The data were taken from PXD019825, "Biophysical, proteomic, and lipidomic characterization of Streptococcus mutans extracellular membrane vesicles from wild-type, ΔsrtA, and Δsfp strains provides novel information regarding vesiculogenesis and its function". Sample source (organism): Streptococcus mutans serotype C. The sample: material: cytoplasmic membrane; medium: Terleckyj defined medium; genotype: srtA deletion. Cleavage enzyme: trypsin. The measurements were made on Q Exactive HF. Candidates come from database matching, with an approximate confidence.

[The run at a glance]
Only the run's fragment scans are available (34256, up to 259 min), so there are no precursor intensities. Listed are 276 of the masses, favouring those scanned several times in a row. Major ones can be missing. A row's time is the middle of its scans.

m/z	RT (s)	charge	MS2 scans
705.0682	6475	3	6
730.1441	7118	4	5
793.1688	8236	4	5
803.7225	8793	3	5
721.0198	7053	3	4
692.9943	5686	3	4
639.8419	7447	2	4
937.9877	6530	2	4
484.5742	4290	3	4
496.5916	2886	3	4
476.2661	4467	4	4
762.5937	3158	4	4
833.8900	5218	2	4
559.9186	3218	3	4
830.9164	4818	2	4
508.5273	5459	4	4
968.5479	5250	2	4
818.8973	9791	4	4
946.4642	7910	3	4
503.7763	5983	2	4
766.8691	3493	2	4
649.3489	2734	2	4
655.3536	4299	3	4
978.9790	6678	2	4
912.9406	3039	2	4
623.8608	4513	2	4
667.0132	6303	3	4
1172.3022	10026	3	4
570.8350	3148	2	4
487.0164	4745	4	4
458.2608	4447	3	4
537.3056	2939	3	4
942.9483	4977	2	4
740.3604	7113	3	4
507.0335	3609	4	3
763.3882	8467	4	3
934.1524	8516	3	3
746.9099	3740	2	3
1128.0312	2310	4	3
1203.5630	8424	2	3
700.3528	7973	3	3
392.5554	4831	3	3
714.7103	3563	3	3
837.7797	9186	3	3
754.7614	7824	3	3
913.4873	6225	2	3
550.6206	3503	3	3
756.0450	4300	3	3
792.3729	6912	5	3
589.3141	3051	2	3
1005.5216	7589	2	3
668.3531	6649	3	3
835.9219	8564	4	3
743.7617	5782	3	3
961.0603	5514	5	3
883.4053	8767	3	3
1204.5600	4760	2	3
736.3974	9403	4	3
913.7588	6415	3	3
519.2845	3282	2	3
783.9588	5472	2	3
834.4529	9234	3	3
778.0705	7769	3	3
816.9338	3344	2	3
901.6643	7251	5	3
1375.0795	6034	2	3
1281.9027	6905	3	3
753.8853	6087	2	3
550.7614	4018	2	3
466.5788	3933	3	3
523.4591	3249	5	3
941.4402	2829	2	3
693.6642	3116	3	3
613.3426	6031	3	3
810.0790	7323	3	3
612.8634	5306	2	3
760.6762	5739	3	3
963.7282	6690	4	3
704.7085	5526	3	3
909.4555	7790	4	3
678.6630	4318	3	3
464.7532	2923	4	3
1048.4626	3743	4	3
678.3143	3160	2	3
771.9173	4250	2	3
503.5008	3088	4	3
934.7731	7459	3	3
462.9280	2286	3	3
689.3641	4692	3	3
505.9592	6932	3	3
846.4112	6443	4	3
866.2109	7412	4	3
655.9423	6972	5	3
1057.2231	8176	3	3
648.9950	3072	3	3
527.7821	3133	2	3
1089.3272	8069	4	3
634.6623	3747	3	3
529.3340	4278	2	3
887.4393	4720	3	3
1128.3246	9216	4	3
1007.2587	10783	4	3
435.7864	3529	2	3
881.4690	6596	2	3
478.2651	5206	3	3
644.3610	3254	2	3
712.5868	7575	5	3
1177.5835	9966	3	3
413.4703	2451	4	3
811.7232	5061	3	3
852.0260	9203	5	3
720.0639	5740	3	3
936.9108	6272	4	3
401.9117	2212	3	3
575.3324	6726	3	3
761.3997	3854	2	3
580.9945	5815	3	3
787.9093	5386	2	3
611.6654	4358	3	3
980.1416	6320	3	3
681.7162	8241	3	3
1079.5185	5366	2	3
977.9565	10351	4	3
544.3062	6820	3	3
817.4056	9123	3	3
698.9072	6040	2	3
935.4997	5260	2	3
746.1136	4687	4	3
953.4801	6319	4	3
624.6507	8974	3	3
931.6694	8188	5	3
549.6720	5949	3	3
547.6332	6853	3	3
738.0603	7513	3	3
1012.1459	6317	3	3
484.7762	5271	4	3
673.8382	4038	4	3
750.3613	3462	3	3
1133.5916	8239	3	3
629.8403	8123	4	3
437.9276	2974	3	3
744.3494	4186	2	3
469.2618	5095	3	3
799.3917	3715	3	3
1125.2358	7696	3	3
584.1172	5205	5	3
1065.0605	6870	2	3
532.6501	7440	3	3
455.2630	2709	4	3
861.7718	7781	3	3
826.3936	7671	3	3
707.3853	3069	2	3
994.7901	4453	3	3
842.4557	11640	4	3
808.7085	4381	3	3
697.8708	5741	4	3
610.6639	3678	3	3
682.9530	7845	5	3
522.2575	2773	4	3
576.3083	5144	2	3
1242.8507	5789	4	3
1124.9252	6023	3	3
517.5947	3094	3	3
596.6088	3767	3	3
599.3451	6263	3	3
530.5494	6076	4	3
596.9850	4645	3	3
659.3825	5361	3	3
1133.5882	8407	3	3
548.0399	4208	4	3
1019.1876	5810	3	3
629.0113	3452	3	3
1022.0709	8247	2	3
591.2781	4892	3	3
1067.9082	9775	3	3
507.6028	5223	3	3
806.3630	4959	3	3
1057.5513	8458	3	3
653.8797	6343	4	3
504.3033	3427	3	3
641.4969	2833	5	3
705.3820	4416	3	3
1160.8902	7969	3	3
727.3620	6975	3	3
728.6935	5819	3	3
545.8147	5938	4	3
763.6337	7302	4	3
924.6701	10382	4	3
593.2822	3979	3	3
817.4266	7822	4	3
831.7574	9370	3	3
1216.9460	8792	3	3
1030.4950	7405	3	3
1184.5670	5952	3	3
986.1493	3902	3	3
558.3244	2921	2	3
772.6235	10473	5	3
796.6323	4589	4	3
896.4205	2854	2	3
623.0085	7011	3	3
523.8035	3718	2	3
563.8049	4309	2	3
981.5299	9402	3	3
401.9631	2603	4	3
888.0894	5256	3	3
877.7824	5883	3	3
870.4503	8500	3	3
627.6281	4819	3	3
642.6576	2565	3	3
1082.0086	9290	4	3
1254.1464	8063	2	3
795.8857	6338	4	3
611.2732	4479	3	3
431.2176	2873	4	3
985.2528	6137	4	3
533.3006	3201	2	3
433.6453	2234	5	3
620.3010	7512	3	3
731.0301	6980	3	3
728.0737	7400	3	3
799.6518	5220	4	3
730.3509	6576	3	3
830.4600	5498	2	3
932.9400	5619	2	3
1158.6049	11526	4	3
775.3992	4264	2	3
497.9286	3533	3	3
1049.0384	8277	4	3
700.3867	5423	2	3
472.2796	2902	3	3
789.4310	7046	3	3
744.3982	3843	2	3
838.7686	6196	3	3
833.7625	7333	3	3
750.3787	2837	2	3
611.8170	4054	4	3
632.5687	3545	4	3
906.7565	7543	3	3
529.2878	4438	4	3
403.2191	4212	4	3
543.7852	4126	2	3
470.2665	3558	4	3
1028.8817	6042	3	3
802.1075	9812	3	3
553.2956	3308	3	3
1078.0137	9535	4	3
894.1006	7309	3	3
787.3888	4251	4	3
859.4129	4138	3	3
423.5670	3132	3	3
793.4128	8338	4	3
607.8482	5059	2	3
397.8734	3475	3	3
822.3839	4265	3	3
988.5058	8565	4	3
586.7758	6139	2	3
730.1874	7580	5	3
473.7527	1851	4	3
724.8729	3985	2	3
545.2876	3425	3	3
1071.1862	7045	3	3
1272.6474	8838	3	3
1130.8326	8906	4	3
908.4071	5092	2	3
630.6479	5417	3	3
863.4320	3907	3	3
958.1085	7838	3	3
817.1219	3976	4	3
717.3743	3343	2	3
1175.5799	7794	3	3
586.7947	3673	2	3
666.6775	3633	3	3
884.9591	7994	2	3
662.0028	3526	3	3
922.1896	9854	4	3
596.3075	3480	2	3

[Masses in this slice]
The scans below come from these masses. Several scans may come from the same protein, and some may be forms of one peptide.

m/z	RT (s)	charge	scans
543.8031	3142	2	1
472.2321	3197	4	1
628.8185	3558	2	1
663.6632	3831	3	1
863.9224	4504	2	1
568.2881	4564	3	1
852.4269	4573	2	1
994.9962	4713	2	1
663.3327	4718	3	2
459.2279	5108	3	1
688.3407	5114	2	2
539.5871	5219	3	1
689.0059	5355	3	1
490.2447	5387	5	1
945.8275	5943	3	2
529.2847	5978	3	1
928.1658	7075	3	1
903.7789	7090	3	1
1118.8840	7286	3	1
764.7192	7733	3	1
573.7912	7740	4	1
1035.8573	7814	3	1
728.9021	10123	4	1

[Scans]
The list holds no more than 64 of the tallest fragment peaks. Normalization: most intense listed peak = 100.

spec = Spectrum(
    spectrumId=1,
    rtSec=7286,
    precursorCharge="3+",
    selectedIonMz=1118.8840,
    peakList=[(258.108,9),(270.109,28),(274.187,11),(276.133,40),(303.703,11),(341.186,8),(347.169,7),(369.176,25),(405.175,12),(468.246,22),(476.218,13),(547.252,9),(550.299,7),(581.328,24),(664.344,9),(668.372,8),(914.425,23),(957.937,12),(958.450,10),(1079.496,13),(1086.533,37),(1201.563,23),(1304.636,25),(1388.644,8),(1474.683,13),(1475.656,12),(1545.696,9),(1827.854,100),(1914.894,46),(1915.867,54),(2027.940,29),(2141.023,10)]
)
Assignments: y15 (1827.854) | y16 (1914.894) | FQ internal (276.133) | y8 (1086.533) | y17 (2027.940) | PGD internal (270.109) | PGDV internal (369.176) | y23^2 (1304.636) | PGDVVL internal (581.328) | y15^2 (914.425) | y9 (1201.563) | PGDVV internal (468.246) | y11 (1474.683) | FQE internal (405.175) | y16^2 (957.937) | y2 (274.187) | y18 (2141.023) | QE internal (258.108) | y12 (1545.696) | y5 (664.344) | y4 (550.299) | AFQ internal (347.169)
Likeliest peptide: IAFQEASPGDVVLLSPANASWDMYKNFEVR
P(correct): 0.90

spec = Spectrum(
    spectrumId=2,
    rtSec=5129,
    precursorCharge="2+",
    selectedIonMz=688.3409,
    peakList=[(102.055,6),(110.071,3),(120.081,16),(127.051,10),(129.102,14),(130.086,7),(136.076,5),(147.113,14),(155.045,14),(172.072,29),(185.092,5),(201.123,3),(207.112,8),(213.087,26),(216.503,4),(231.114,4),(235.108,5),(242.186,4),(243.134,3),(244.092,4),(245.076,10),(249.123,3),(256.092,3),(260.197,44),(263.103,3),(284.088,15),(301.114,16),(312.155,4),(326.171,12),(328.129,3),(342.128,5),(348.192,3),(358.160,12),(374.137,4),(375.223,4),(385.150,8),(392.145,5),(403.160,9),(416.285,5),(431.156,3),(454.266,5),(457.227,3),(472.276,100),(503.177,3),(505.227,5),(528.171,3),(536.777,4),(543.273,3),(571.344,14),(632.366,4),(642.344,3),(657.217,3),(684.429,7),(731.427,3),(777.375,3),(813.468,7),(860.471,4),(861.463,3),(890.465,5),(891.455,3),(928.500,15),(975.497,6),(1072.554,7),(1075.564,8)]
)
Assignments: y4 (472.276) | y2 (260.197) | b2 (172.072) | PD internal (213.087) | immonium F (120.081) | b3 (301.114) | b3-NH3 (284.088) | y8 (928.500) | y1 (147.113) | y1-H2O (129.102) | b2-NH3 (155.045) | y5 (571.344) | PDI internal (326.171) | DEL internal (358.160) | DE internal (245.076) | y9 (1075.564) | y1-NH3 (130.086) | y7 (813.468) | y6 (684.429) | immonium E (102.055) | EFD internal (392.145) | PD-CO internal (185.092) | FD-CO internal (235.108) | FDEL internal (505.227) | y4-H2O (454.266) | y3 (375.223) | y2-H2O (242.186) | EFD-H2O internal (374.137) | NE internal (244.092) | VPD internal (312.155) | b4-NH3 (431.156) | DELV internal (457.227) | FD internal (263.103) | EL internal (243.134)
Likeliest peptide: GNEFDELVPDIK
P(correct): 0.99

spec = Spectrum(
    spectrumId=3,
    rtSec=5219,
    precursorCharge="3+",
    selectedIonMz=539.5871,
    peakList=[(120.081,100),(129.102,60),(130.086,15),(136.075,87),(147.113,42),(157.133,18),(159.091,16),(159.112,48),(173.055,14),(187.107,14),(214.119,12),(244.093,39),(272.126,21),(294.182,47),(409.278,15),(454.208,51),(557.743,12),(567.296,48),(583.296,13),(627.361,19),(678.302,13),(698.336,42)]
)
Assignments: immonium F (120.081) | immonium Y (136.075) | y1-H2O (129.102) | y3 (454.208) | y4 (567.296) | y2 (294.182) | y5 (698.336) | y1 (147.113) | DGA internal (244.093) | b3 (272.126) | y1-NH3 (130.086) | a2 (187.107) | DG internal (173.055)
Likeliest peptide: VDGAYLDGQMLC[Carbamidomethyl]FK
P(correct): 0.90

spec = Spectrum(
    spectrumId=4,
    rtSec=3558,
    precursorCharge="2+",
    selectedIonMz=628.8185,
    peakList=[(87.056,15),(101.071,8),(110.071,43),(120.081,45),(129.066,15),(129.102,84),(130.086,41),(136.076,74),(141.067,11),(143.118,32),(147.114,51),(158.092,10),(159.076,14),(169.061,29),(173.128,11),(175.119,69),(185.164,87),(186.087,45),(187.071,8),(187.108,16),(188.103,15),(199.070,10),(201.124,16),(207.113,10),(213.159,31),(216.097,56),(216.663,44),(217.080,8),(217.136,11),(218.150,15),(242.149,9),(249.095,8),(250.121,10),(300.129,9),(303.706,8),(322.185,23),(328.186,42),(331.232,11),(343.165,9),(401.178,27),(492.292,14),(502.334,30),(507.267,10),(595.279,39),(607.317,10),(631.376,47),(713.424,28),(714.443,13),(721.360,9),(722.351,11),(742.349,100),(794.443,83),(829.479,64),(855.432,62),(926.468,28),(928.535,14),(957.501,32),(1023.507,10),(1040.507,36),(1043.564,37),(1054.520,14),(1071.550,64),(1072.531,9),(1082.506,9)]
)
Assignments: y6 (794.443) | immonium Y (136.076) | y1 (175.119) | y8 (1071.550) | y5 (631.376) | b2 (186.087) | y7 (957.501) | y4 (502.334) | b2-NH3 (169.061) | immonium N (87.056) | y8-NH3 (1054.520) | a2 (158.092) | b3 (300.129) | b9 (1082.506) | immonium Q (101.071)
Likeliest peptide: GQNYYETLIR
P(correct): 0.99

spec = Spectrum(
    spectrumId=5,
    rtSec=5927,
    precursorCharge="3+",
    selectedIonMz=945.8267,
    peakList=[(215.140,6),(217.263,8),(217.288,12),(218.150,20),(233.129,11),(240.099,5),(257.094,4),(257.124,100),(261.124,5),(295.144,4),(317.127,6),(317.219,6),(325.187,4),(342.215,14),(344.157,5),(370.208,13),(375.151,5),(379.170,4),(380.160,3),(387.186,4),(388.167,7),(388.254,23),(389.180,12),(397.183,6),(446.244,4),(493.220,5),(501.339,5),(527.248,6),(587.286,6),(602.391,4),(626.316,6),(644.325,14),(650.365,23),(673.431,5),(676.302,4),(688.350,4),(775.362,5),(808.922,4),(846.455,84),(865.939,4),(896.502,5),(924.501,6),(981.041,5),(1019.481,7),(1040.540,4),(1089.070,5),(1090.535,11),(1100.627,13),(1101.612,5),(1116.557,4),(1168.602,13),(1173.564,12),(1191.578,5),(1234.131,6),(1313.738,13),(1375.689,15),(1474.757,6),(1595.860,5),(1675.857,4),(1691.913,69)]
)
Assignments: b3 (257.124) | y17^2 (846.455) | y17 (1691.913) | y4 (388.254) | y2 (218.150) | a4 (342.215) | y13 (1313.738) | b4 (370.208) | y11 (1100.627) | y19^2 (924.501) | TI internal (215.140) | y3 (317.219) | y22^2 (1089.070) | b3-NH3 (240.099) | SASE internal (375.151) | y5 (501.339) | y20^2 (981.041) | y7 (673.431) | SELG internal (387.186) | PGSH internal (379.170) | y6 (602.391)
Likeliest peptide: GQAIMSASELGVPGSHNVENALATIAVAK
P(correct): 0.99

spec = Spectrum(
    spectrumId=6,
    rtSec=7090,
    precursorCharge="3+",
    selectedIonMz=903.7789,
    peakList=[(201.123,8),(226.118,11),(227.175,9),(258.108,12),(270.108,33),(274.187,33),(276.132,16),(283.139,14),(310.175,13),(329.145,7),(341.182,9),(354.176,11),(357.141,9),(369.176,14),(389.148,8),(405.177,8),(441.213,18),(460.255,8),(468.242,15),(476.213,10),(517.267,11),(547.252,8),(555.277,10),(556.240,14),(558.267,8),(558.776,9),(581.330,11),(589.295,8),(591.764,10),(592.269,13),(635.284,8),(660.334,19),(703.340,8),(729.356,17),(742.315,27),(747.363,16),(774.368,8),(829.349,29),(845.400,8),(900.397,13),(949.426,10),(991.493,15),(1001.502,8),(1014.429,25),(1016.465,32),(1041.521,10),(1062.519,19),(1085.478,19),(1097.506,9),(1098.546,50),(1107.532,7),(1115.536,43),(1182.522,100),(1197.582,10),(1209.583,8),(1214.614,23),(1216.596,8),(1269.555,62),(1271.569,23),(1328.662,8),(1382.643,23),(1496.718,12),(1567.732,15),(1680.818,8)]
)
Compared with scan 1, the neutral mass is about 645.32 Da lighter. Shifted by that mass: that scan's y8 to 441.213 (y3 here), y9 to 556.240 (y4 here), y11 to 829.349 (y6 here), y12 to 900.397 (y7 here), y15 to 1182.522 (y10 here).
Assignments: y10 (1182.522) | y11 (1269.555) | b11 (1115.536) | y4-NH3^2 (270.108) | b10 (1016.465) | y6 (829.349) | y5 (742.315) | y8 (1014.429) | y12 (1382.643) | b12 (1214.614) | b6 (660.334) | y9 (1085.478) | y3 (441.213) | b7-H2O (729.356) | b7 (747.363) | FQ internal (276.132) | PGDVV internal (468.242) | PGDV internal (369.176) | y4 (556.240) | PAN internal (283.139) | y2 (310.175) | y10^2 M+1 (592.269) | y7 (900.397) | QE internal (258.108) | PGDVVL internal (581.330) | PANA internal (354.176) | y10^2 (591.764) | b12-NH3 (1197.582) | AFQE internal (476.213) | b11-H2O (1097.506) | SPGD internal (357.141) | LL internal (227.175) | y11^2 (635.284) | b5 (589.295) | LS internal (201.123) | b4 (460.255) | FQE internal (405.177) | QEA internal (329.145)
Likeliest peptide: IAFQEASPGDVVLLSPANASWDMYK
P(correct): 0.99

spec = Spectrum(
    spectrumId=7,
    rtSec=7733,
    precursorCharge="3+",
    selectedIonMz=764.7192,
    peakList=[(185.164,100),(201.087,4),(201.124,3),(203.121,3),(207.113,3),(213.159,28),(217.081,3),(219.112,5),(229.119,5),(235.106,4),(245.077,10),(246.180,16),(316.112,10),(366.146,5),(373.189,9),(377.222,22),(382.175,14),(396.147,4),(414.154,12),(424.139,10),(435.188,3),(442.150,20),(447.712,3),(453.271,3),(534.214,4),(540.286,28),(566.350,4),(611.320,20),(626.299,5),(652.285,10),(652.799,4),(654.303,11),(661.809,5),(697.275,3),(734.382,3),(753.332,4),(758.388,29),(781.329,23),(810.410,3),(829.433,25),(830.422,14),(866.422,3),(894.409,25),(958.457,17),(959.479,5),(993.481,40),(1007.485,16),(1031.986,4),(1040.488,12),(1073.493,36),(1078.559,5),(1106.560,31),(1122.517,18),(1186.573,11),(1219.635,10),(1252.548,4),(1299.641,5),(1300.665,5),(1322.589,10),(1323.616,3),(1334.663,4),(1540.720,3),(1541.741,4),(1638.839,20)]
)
Assignments: a2 (185.164) | b9 (993.481) | y9 (1073.493) | b10 (1106.560) | y6 (758.388) | y4 (540.286) | b2 (213.159) | y7 (829.433) | y3 (377.222) | y14 (1638.839) | y5 (611.320) | C[Carbamidomethyl]GSH internal (442.150) | y8 (958.457) | y2 (246.180) | FAY internal (382.175) | y18^2 (1040.488) | b6 (654.303) | y10 (1186.573) | b11 (1219.635) | DE internal (245.077) | DEA internal (316.112) | b3 (373.189) | LD internal (229.119) | AF internal (219.112) | y11 (1299.641) | AYM internal (366.146) | AY internal (235.106) | b12 (1334.663) | PLELL internal (566.350) | y18-NH3^2 (1031.986) | EA internal (201.087) | PLEL internal (453.271) | LD-CO internal (201.124) | AY-CO internal (207.113) | DE-CO internal (217.081)
Likeliest peptide: VIC[Carbamidomethyl]GSHPLELLDEAFAYMVK
P(correct): 0.99

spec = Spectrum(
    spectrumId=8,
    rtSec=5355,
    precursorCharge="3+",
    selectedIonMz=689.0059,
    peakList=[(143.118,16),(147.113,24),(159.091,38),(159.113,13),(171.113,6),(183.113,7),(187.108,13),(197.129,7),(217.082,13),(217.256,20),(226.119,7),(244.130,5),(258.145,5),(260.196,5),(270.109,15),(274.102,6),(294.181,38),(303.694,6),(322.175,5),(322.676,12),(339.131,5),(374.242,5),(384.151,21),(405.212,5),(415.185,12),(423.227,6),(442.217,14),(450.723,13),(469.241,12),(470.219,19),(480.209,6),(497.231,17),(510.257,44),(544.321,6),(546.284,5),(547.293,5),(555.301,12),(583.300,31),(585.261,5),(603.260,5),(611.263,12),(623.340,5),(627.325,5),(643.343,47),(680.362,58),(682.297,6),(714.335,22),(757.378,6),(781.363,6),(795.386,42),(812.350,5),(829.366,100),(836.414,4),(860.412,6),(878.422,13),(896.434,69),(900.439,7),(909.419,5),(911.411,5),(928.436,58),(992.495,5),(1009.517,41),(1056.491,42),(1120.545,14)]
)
Assignments: b7 (829.366) | y8 (896.434) | b8 (928.436) | y6 (680.362) | y4 (510.257) | y7 (795.386) | b9 (1056.491) | y9 (1009.517) | y2 (294.181) | b5 (583.300) | y1 (147.113) | b6 (714.335) | b4 (470.219) | GI-CO internal (143.118) | a4 (442.217) | y10-NH3 (1120.545) | y8-H2O (878.422) | TD internal (217.082) | b7^2 (415.185) | a5 (555.301) | a8 (900.439) | GI internal (171.113) | y3 (423.227) | TDG internal (274.102) | y3-H2O (405.212) | b7-NH3 (812.350) | y9-NH3 (992.495) | b8-NH3 (911.411) | y5 (623.340) | GIS internal (258.145)
Likeliest peptide: FANHLMDVQLTDGISEFK
P(correct): 0.99

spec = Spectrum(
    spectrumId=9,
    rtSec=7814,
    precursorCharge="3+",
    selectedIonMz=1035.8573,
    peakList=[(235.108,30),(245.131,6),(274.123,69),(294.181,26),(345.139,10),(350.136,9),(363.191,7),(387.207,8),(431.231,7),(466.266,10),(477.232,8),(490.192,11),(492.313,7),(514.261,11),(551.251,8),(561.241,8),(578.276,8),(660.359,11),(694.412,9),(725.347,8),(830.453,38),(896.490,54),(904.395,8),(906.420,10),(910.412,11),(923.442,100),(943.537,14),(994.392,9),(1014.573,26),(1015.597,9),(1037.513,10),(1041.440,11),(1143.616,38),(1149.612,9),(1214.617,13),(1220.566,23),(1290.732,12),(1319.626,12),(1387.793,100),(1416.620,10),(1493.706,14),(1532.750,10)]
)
Assignments: y13 (1387.793) | y8 (896.490) | b2 (235.108) | y2 (294.181) | y22^2 (1214.617) | y12 (1290.732) | b5-H2O (490.192) | y4 (466.266) | ATGD internal (345.139) | y13^2 (694.412) | b6-H2O (561.241) | PSFV internal (431.231)
Likeliest peptide: YATGDAVMLMDGDLQHPPALIPSFVTAFK
P(correct): 0.90

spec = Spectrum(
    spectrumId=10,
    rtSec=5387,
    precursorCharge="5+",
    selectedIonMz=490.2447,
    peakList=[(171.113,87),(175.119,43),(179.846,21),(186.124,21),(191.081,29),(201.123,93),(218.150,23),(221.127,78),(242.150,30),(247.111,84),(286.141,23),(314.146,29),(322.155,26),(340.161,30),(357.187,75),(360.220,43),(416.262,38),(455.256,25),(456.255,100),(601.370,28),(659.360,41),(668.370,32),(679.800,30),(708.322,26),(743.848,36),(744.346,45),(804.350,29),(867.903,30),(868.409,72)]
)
Assignments: -
Likeliest peptide: unassigned

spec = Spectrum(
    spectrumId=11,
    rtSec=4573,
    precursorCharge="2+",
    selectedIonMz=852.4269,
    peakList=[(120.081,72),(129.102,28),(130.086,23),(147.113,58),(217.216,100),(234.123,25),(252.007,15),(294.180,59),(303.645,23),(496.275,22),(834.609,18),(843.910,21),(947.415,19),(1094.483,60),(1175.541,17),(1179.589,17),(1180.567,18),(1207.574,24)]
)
Assignments: immonium F (120.081) | b9 (1094.483) | y2 (294.180) | y1 (147.113) | y1-H2O (129.102) | a2 (234.123) | b10 (1207.574) | y1-NH3 (130.086) | y4 (496.275) | b8 (947.415)
Likeliest peptide: NFEVRGDEFITTFK at M+1
P(correct): 0.90

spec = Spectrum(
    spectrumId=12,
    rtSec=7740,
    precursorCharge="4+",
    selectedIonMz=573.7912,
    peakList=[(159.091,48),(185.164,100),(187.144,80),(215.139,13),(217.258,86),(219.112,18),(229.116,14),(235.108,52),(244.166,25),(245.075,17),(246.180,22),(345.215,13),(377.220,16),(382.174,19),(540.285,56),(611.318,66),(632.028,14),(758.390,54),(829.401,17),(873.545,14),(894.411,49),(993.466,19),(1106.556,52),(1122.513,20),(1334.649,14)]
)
The same neutral mass as scan 7, at another charge and at about the same time. The peaks in common include that scan's b9, b10, y2, y3, y4, y5 and y6.
Assignments: a2 (185.164) | y5 (611.318) | y4 (540.285) | y6 (758.390) | AY internal (235.108) | b10 (1106.556) | y2 (246.180) | b9 (993.466) | FAY internal (382.174) | AF internal (219.112) | DE internal (245.075) | y3 (377.220) | LD internal (229.116)
Likeliest peptide: VIC[Carbamidomethyl]GSHPLELLDEAFAYMVK
P(correct): 0.90

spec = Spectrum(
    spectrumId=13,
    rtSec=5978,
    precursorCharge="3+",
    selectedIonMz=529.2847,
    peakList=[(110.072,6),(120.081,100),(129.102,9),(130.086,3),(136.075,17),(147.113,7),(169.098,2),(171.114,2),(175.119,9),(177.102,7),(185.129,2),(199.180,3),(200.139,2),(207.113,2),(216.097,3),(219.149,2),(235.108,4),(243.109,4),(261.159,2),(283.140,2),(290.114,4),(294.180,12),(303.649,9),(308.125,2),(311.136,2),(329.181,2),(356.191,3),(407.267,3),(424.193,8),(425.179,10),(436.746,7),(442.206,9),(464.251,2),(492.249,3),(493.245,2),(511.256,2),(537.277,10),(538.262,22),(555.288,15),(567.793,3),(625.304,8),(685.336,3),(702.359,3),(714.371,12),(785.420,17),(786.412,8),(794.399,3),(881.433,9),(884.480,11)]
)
Assignments: immonium F (120.081) | b6-NH3 (538.262) | immonium Y (136.075) | y7 (785.420) | b6 (555.288) | y6 (714.371) | y2 (294.180) | y8 (884.480) | b5-NH3 (425.179) | b6-H2O (537.277) | b5 (442.206) | y1-H2O (129.102) | b5-H2O (424.193) | y1 (147.113) | GAN internal (243.109) | GSY-H2O internal (290.114) | AGS internal (216.097) | y1-NH3 (130.086) | y3 (407.267) | b7 (702.359) | GANI internal (356.191) | b7-NH3 (685.336) | IF internal (261.159) | GSY internal (308.125) | SYLF internal (511.256) | b4-NH3 (311.136) | y5^2 (329.181) | VA internal (171.114)
Likeliest peptide: QAGANIFVAGSYLFK
P(correct): 0.99

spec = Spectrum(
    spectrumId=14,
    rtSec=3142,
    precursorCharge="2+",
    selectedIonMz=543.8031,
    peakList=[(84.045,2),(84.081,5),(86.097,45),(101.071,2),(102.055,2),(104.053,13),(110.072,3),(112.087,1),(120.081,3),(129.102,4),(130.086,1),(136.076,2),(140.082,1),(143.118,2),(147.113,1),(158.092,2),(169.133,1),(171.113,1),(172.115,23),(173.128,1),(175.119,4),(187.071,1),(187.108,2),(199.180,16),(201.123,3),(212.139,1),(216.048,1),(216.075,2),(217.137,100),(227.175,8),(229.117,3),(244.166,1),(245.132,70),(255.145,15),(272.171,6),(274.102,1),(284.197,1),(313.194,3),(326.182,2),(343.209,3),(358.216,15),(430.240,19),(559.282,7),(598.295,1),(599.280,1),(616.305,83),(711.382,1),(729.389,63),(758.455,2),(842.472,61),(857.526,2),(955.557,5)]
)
Assignments: a2 (217.137) | y6 (616.305) | b2 (245.132) | y7 (729.389) | y8 (842.472) | immonium L/I (86.097) | y4 (430.240) | II-CO internal (199.180) | y2-NH3 (255.145) | b3 (358.216) | immonium M (104.053) | II internal (227.175) | y5 (559.282) | y2 (272.171) | y9 (955.557) | y1 (175.119) | y3 (343.209) | LG-CO internal (143.118) | immonium E-H2O (84.045) | y3-NH3 (326.182) | immonium E (102.055) | y1-NH3 (158.092) | y7-H2O (711.382) | y6-H2O (598.295) | LG internal (171.113) | GES internal (274.102) | GE internal (187.071) | immonium R-NH3 (112.087) | y6-NH3 (599.280) | ILG internal (284.197)
Likeliest peptide: MIILGESAPR
P(correct): 0.99

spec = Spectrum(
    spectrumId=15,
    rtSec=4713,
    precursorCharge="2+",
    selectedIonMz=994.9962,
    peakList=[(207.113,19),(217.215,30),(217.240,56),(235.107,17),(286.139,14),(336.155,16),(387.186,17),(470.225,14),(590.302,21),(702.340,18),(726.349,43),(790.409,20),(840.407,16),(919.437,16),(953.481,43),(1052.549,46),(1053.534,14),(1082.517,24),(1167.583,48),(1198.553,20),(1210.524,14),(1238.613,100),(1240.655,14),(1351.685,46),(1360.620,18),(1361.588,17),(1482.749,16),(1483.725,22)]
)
Assignments: y12 (1238.613) | y11 (1167.583) | y10 (1052.549) | y13 (1351.685) | y9 (953.481) | y7 (726.349) | b4-H2O (387.186) | y14 (1482.749) | y8 (840.407) | b3-H2O (286.139)
Likeliest peptide: TTTTTMIADVLNHAGQSAR at M+1
P(correct): 0.90

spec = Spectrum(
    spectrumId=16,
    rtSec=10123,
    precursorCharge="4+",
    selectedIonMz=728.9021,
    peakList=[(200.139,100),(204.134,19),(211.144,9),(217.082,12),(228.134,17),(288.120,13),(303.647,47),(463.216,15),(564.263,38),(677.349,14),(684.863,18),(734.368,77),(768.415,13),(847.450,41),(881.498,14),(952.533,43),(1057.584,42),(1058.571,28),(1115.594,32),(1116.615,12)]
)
Assignments: a2 (200.139) | y8 (734.368) | y11 (1057.584) | y9 (847.450) | y6 (564.263) | y2 (204.134) | b2 (228.134) | y5 (463.216) | y7 (677.349) | SEA internal (288.120) | SE internal (217.082) | IP internal (211.144)
Likeliest peptide: NIPVITEVELAYLISEAPIIGITGSN[Deamidated]GK
P(correct): 0.85

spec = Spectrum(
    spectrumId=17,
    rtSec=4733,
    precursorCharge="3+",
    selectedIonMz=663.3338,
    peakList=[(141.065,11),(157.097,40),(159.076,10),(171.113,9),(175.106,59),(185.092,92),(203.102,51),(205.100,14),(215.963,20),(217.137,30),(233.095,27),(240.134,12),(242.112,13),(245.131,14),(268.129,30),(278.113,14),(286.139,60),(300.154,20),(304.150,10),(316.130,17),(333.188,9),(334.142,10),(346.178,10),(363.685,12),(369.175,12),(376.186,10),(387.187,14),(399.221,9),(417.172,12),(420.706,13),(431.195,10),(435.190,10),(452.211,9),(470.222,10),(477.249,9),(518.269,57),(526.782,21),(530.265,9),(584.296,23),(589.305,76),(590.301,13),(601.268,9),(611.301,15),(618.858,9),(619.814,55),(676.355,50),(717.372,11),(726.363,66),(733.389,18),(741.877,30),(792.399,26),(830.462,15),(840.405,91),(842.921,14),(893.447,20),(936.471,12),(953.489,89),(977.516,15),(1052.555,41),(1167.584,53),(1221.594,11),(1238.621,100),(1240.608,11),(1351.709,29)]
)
Assignments: y12 (1238.621) | b2-H2O (185.092) | y8 (840.405) | y9 (953.489) | y6 (589.305) | y7 (726.363) | b3-H2O (286.139) | a2 (175.106) | y5 (518.269) | y12^2 (619.814) | y11 (1167.584) | b2 (203.102) | y13^2 (676.355) | y10 (1052.555) | MI-CO internal (217.137) | y14^2 (741.877) | y13 (1351.709) | TM internal (233.095) | y15^2 (792.399) | y11^2 (584.296) | y10^2 (526.782) | y17^2 (893.447) | IAD internal (300.154) | TTM-H2O internal (316.130) | y12-NH3^2 (611.301) | MI internal (245.131) | b4-H2O (387.187) | TM-CO internal (205.100) | y16^2 (842.921) | y8^2 (420.706) | y7^2 (363.685) | y9-NH3 (936.471) | y12-NH3 (1221.594) | SA-H2O internal (141.065) | b3 (304.150) | SA internal (159.076) | TTM internal (334.142) | TTTM internal (435.190) | TMI internal (346.178) | MIAD internal (431.195) | y9^2 (477.249) | y3 (333.188) | IADV internal (399.221)
Likeliest peptide: TTTTTMIADVLNHAGQSAR
P(correct): 0.99

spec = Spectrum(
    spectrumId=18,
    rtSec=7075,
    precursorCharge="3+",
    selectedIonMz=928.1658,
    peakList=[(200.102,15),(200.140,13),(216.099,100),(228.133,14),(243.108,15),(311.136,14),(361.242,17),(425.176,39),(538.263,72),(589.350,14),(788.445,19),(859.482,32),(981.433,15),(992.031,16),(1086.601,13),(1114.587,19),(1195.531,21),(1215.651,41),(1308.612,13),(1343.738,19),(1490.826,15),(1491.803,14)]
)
Assignments: b6-NH3 (538.263) | y11 (1215.651) | b5-NH3 (425.176) | y8 (859.482) | y12 (1343.738) | y20^2 (1114.587) | y7 (788.445) | y3 (361.242) | GAN internal (243.108) | y13 (1490.826) | b2 (200.102) | b4-NH3 (311.136) | y5 (589.350) | NI internal (228.133) | y10 (1086.601) | NI-CO internal (200.140)
Likeliest peptide: QAGANIFVAGSYLFKENLAAQVETLK
P(correct): 0.90

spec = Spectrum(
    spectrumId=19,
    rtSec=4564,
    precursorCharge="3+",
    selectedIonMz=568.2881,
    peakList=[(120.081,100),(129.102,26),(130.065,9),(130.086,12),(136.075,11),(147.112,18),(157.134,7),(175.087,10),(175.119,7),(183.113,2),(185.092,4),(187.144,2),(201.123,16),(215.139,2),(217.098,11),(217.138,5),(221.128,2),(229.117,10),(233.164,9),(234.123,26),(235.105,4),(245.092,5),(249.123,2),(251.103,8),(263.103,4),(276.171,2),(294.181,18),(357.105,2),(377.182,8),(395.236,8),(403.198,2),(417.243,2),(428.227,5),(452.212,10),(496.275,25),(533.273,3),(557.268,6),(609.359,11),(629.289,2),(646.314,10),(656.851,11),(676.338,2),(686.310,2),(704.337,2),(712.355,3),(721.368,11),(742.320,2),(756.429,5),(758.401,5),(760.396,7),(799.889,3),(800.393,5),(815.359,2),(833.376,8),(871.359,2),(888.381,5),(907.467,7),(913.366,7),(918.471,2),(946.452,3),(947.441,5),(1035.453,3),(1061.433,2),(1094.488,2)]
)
Assignments: immonium F (120.081) | a2 (234.123) | y1-H2O (129.102) | y4 (496.275) | y1 (147.112) | y2 (294.181) | EV-CO internal (201.123) | y1-NH3 (130.086) | y12^2 (721.368) | y11^2 (656.851) | y5 (609.359) | EV internal (229.117) | VRGD internal (428.227) | y6 (756.429) | b2-NH3 (245.092) | y2-H2O (276.171) | IT internal (215.139) | TF-CO internal (221.128) | b9 (1094.488) | TF internal (249.123) | IT-CO internal (187.144)
Likeliest peptide: NFEVRGDEFITTFK
P(correct): 0.99

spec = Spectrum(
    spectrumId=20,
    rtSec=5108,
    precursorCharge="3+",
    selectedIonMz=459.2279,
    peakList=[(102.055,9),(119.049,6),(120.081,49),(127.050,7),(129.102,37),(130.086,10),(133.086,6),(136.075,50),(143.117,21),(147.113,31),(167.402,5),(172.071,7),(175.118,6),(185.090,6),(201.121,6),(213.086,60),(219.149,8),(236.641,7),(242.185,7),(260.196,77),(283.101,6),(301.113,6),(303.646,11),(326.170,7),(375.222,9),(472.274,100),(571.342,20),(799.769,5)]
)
The same neutral mass as scan 2, at another charge and at about the same time. Shared peaks include scan 2's b2, b3, y1, y2, y3, y4 and y5.
Assignments: y4 (472.274) | y2 (260.196) | PD internal (213.086) | immonium F (120.081) | y1-H2O (129.102) | y1 (147.113) | y5 (571.342) | y1-NH3 (130.086) | immonium E (102.055) | y3 (375.222) | PDI internal (326.170) | y4^2 (236.641) | b2 (172.071) | y2-H2O (242.185) | b3-H2O (283.101) | b3 (301.113) | PD-CO internal (185.090)
Likeliest peptide: GNEFDELVPDIK
P(correct): 0.99

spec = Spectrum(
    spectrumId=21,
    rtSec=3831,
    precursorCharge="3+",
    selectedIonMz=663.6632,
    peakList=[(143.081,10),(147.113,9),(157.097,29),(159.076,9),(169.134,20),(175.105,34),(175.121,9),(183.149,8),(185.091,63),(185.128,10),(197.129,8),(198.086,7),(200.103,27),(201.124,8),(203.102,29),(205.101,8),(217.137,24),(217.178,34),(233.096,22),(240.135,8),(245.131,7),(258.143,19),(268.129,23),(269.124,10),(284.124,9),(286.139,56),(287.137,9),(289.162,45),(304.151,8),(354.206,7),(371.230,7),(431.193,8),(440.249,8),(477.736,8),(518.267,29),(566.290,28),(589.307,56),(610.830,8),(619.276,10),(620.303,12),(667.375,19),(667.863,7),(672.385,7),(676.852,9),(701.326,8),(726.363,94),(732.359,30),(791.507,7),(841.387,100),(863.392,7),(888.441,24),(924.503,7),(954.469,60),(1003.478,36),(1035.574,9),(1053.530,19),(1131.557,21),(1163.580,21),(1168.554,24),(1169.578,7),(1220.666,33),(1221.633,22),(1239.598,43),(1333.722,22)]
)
Relative to scan 17, this peptide measures about 0.99 Da heavier. Shared peaks include scan 17's b2, b3, y5, y6 and y7. Moved by the same mass, divided by the ion's charge: scan 17's y8 to 841.387, y9 to 954.469, y9^2 to 477.736, y10 to 1053.530, y11 to 1168.554.
Assignments: y8 (841.387) | y7 (726.363) | b2-H2O (185.091) | y9 (954.469) | b3-H2O (286.139) | y6 (589.307) | y12 (1239.598) | a2 (175.105) | b7-H2O (732.359) | y5 (518.267) | b2 (203.102) | MI-CO internal (217.137) | y11 (1168.554) | TM internal (233.096) | y10 (1053.530) | y12^2 (620.303) | IA internal (185.128) | b6-H2O (619.276) | y13^2 (676.852) | SA internal (159.076) | y1 (175.121) | MIAD internal (431.193) | y9^2 (477.736) | TM-CO internal (205.101) | b3 (304.151) | MI internal (245.131)
Likeliest peptide: TTTTTMIADVLN[Deamidated]HAGQSAR
P(correct): 0.99

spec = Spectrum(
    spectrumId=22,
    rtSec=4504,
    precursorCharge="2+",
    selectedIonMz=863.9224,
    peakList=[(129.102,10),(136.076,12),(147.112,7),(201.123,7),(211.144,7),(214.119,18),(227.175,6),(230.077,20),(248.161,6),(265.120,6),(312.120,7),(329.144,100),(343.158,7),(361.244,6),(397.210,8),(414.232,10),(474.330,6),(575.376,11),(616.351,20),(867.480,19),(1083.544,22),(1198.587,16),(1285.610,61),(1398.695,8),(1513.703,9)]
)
Assignments: b3 (329.144) | y11 (1285.610) | y9 (1083.544) | ND internal (230.077) | y7 (867.480) | b2 (214.119) | y10 (1198.587) | immonium Y (136.076) | y5 (575.376) | y1-H2O (129.102) | y13 (1513.703) | y12 (1398.695) | IS internal (201.123) | NDI internal (343.158) | b3-NH3 (312.120) | y1 (147.112) | y3 (361.244) | y2 (248.161) | LL internal (227.175) | y4 (474.330)
Likeliest peptide: VNDISDSEYETLLTK
P(correct): 0.99

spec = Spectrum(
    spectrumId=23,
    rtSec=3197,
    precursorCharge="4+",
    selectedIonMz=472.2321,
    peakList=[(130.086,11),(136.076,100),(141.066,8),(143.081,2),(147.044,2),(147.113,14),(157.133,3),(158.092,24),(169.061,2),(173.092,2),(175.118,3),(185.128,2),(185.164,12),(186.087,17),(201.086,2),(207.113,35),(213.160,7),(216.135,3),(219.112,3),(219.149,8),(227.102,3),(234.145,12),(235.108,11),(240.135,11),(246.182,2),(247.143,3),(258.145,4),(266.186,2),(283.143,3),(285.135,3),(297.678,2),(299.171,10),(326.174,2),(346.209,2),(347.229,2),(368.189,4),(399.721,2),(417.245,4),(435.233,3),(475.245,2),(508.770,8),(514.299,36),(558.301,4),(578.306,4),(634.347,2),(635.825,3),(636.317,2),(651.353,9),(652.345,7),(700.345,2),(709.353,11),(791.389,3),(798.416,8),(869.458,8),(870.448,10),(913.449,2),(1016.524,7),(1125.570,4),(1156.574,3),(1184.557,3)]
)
Assignments: immonium Y (136.076) | a2 (207.113) | y1 (147.113) | y2 (234.145) | y1-NH3 (130.086) | y12^2 (709.353) | b2 (235.108) | y10^2 (578.306) | y2-H2O (216.135) | y11^2 (635.825) | y12-H2O^2 (700.345) | y3 (347.229) | AA internal (143.081)
Likeliest peptide: YAAYFDEIRHDGTLSK
P(correct): 0.90
Likely also present: NAIVFAFHPAAQK, 3+, precursor 471.93. Ions: b2 (186.087) | b3 (299.171) | y3 (346.209) | y4 (417.245) | y5 (514.299) | y6 (651.353) | y8 (869.458)

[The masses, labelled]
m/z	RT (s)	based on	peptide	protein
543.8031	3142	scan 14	MIILGESAPR	murD
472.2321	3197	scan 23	YAAYFDEIRHDGTLSK	dinG
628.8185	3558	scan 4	GQNYYETLIR	DNA/RNA non-specific endonuclease (A0AAX1K343)
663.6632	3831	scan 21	TTTTTMIADVLN[Deamidated]HAGQSAR	murD
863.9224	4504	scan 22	VNDISDSEYETLLTK	dinG
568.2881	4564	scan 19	NFEVRGDEFITTFK	murD
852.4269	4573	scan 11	NFEVRGDEFITTFK at M+1	murD
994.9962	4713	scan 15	TTTTTMIADVLNHAGQSAR at M+1	murD
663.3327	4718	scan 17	TTTTTMIADVLNHAGQSAR	murD
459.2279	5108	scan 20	GNEFDELVPDIK	murD
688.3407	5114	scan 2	GNEFDELVPDIK	murD
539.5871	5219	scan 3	VDGAYLDGQMLC[Carbamidomethyl]FK	murD
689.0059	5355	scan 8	FANHLMDVQLTDGISEFK	csbB
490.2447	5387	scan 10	not assigned	-
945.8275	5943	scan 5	GQAIMSASELGVPGSHNVENALATIAVAK	murD
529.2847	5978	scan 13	QAGANIFVAGSYLFK	rpe
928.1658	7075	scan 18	QAGANIFVAGSYLFKENLAAQVETLK	rpe
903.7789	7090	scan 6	IAFQEASPGDVVLLSPANASWDMYK	murD
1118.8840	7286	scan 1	IAFQEASPGDVVLLSPANASWDMYKNFEVR	murD
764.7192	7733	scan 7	VIC[Carbamidomethyl]GSHPLELLDEAFAYMVK	murD
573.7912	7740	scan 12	VIC[Carbamidomethyl]GSHPLELLDEAFAYMVK	murD
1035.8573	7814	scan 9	YATGDAVMLMDGDLQHPPALIPSFVTAFK	csbB
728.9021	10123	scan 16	NIPVITEVELAYLISEAPIIGITGSN[Deamidated]GK	murD

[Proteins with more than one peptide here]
- Scans 1, 2, 3, 5, 6, 7, 11, 12, 14, 15, 16, 17, 19, 20 and 21: 10 peptides of UDP-N-acetylmuramoylalanine--D-glutamate ligase (murD, Q8DVE3). These scans cover residues 59-78, 96-142, 249-291, 359-370, 375-384 and 408-446 of its 451 residues.
- Scans 8 and 9: 2 peptides of Stress response protein possible glycosyltransferase involved in cell wall biogenesis (csbB, Q8DRY8). These scans cover residues 86-114 and 143-160 of its 319 residues.
- Scans 13 and 18: 2 peptides of Ribulose-phosphate 3-epimerase (rpe, A0AAX1K1K1). These scans cover residues 189-214 of its 219 residues.
- Scans 22 and 23: 2 peptides of 3'-5' exonuclease DinG (dinG, A0AAX1K382). These scans cover residues 401-416 and 646-660 of its 842 residues.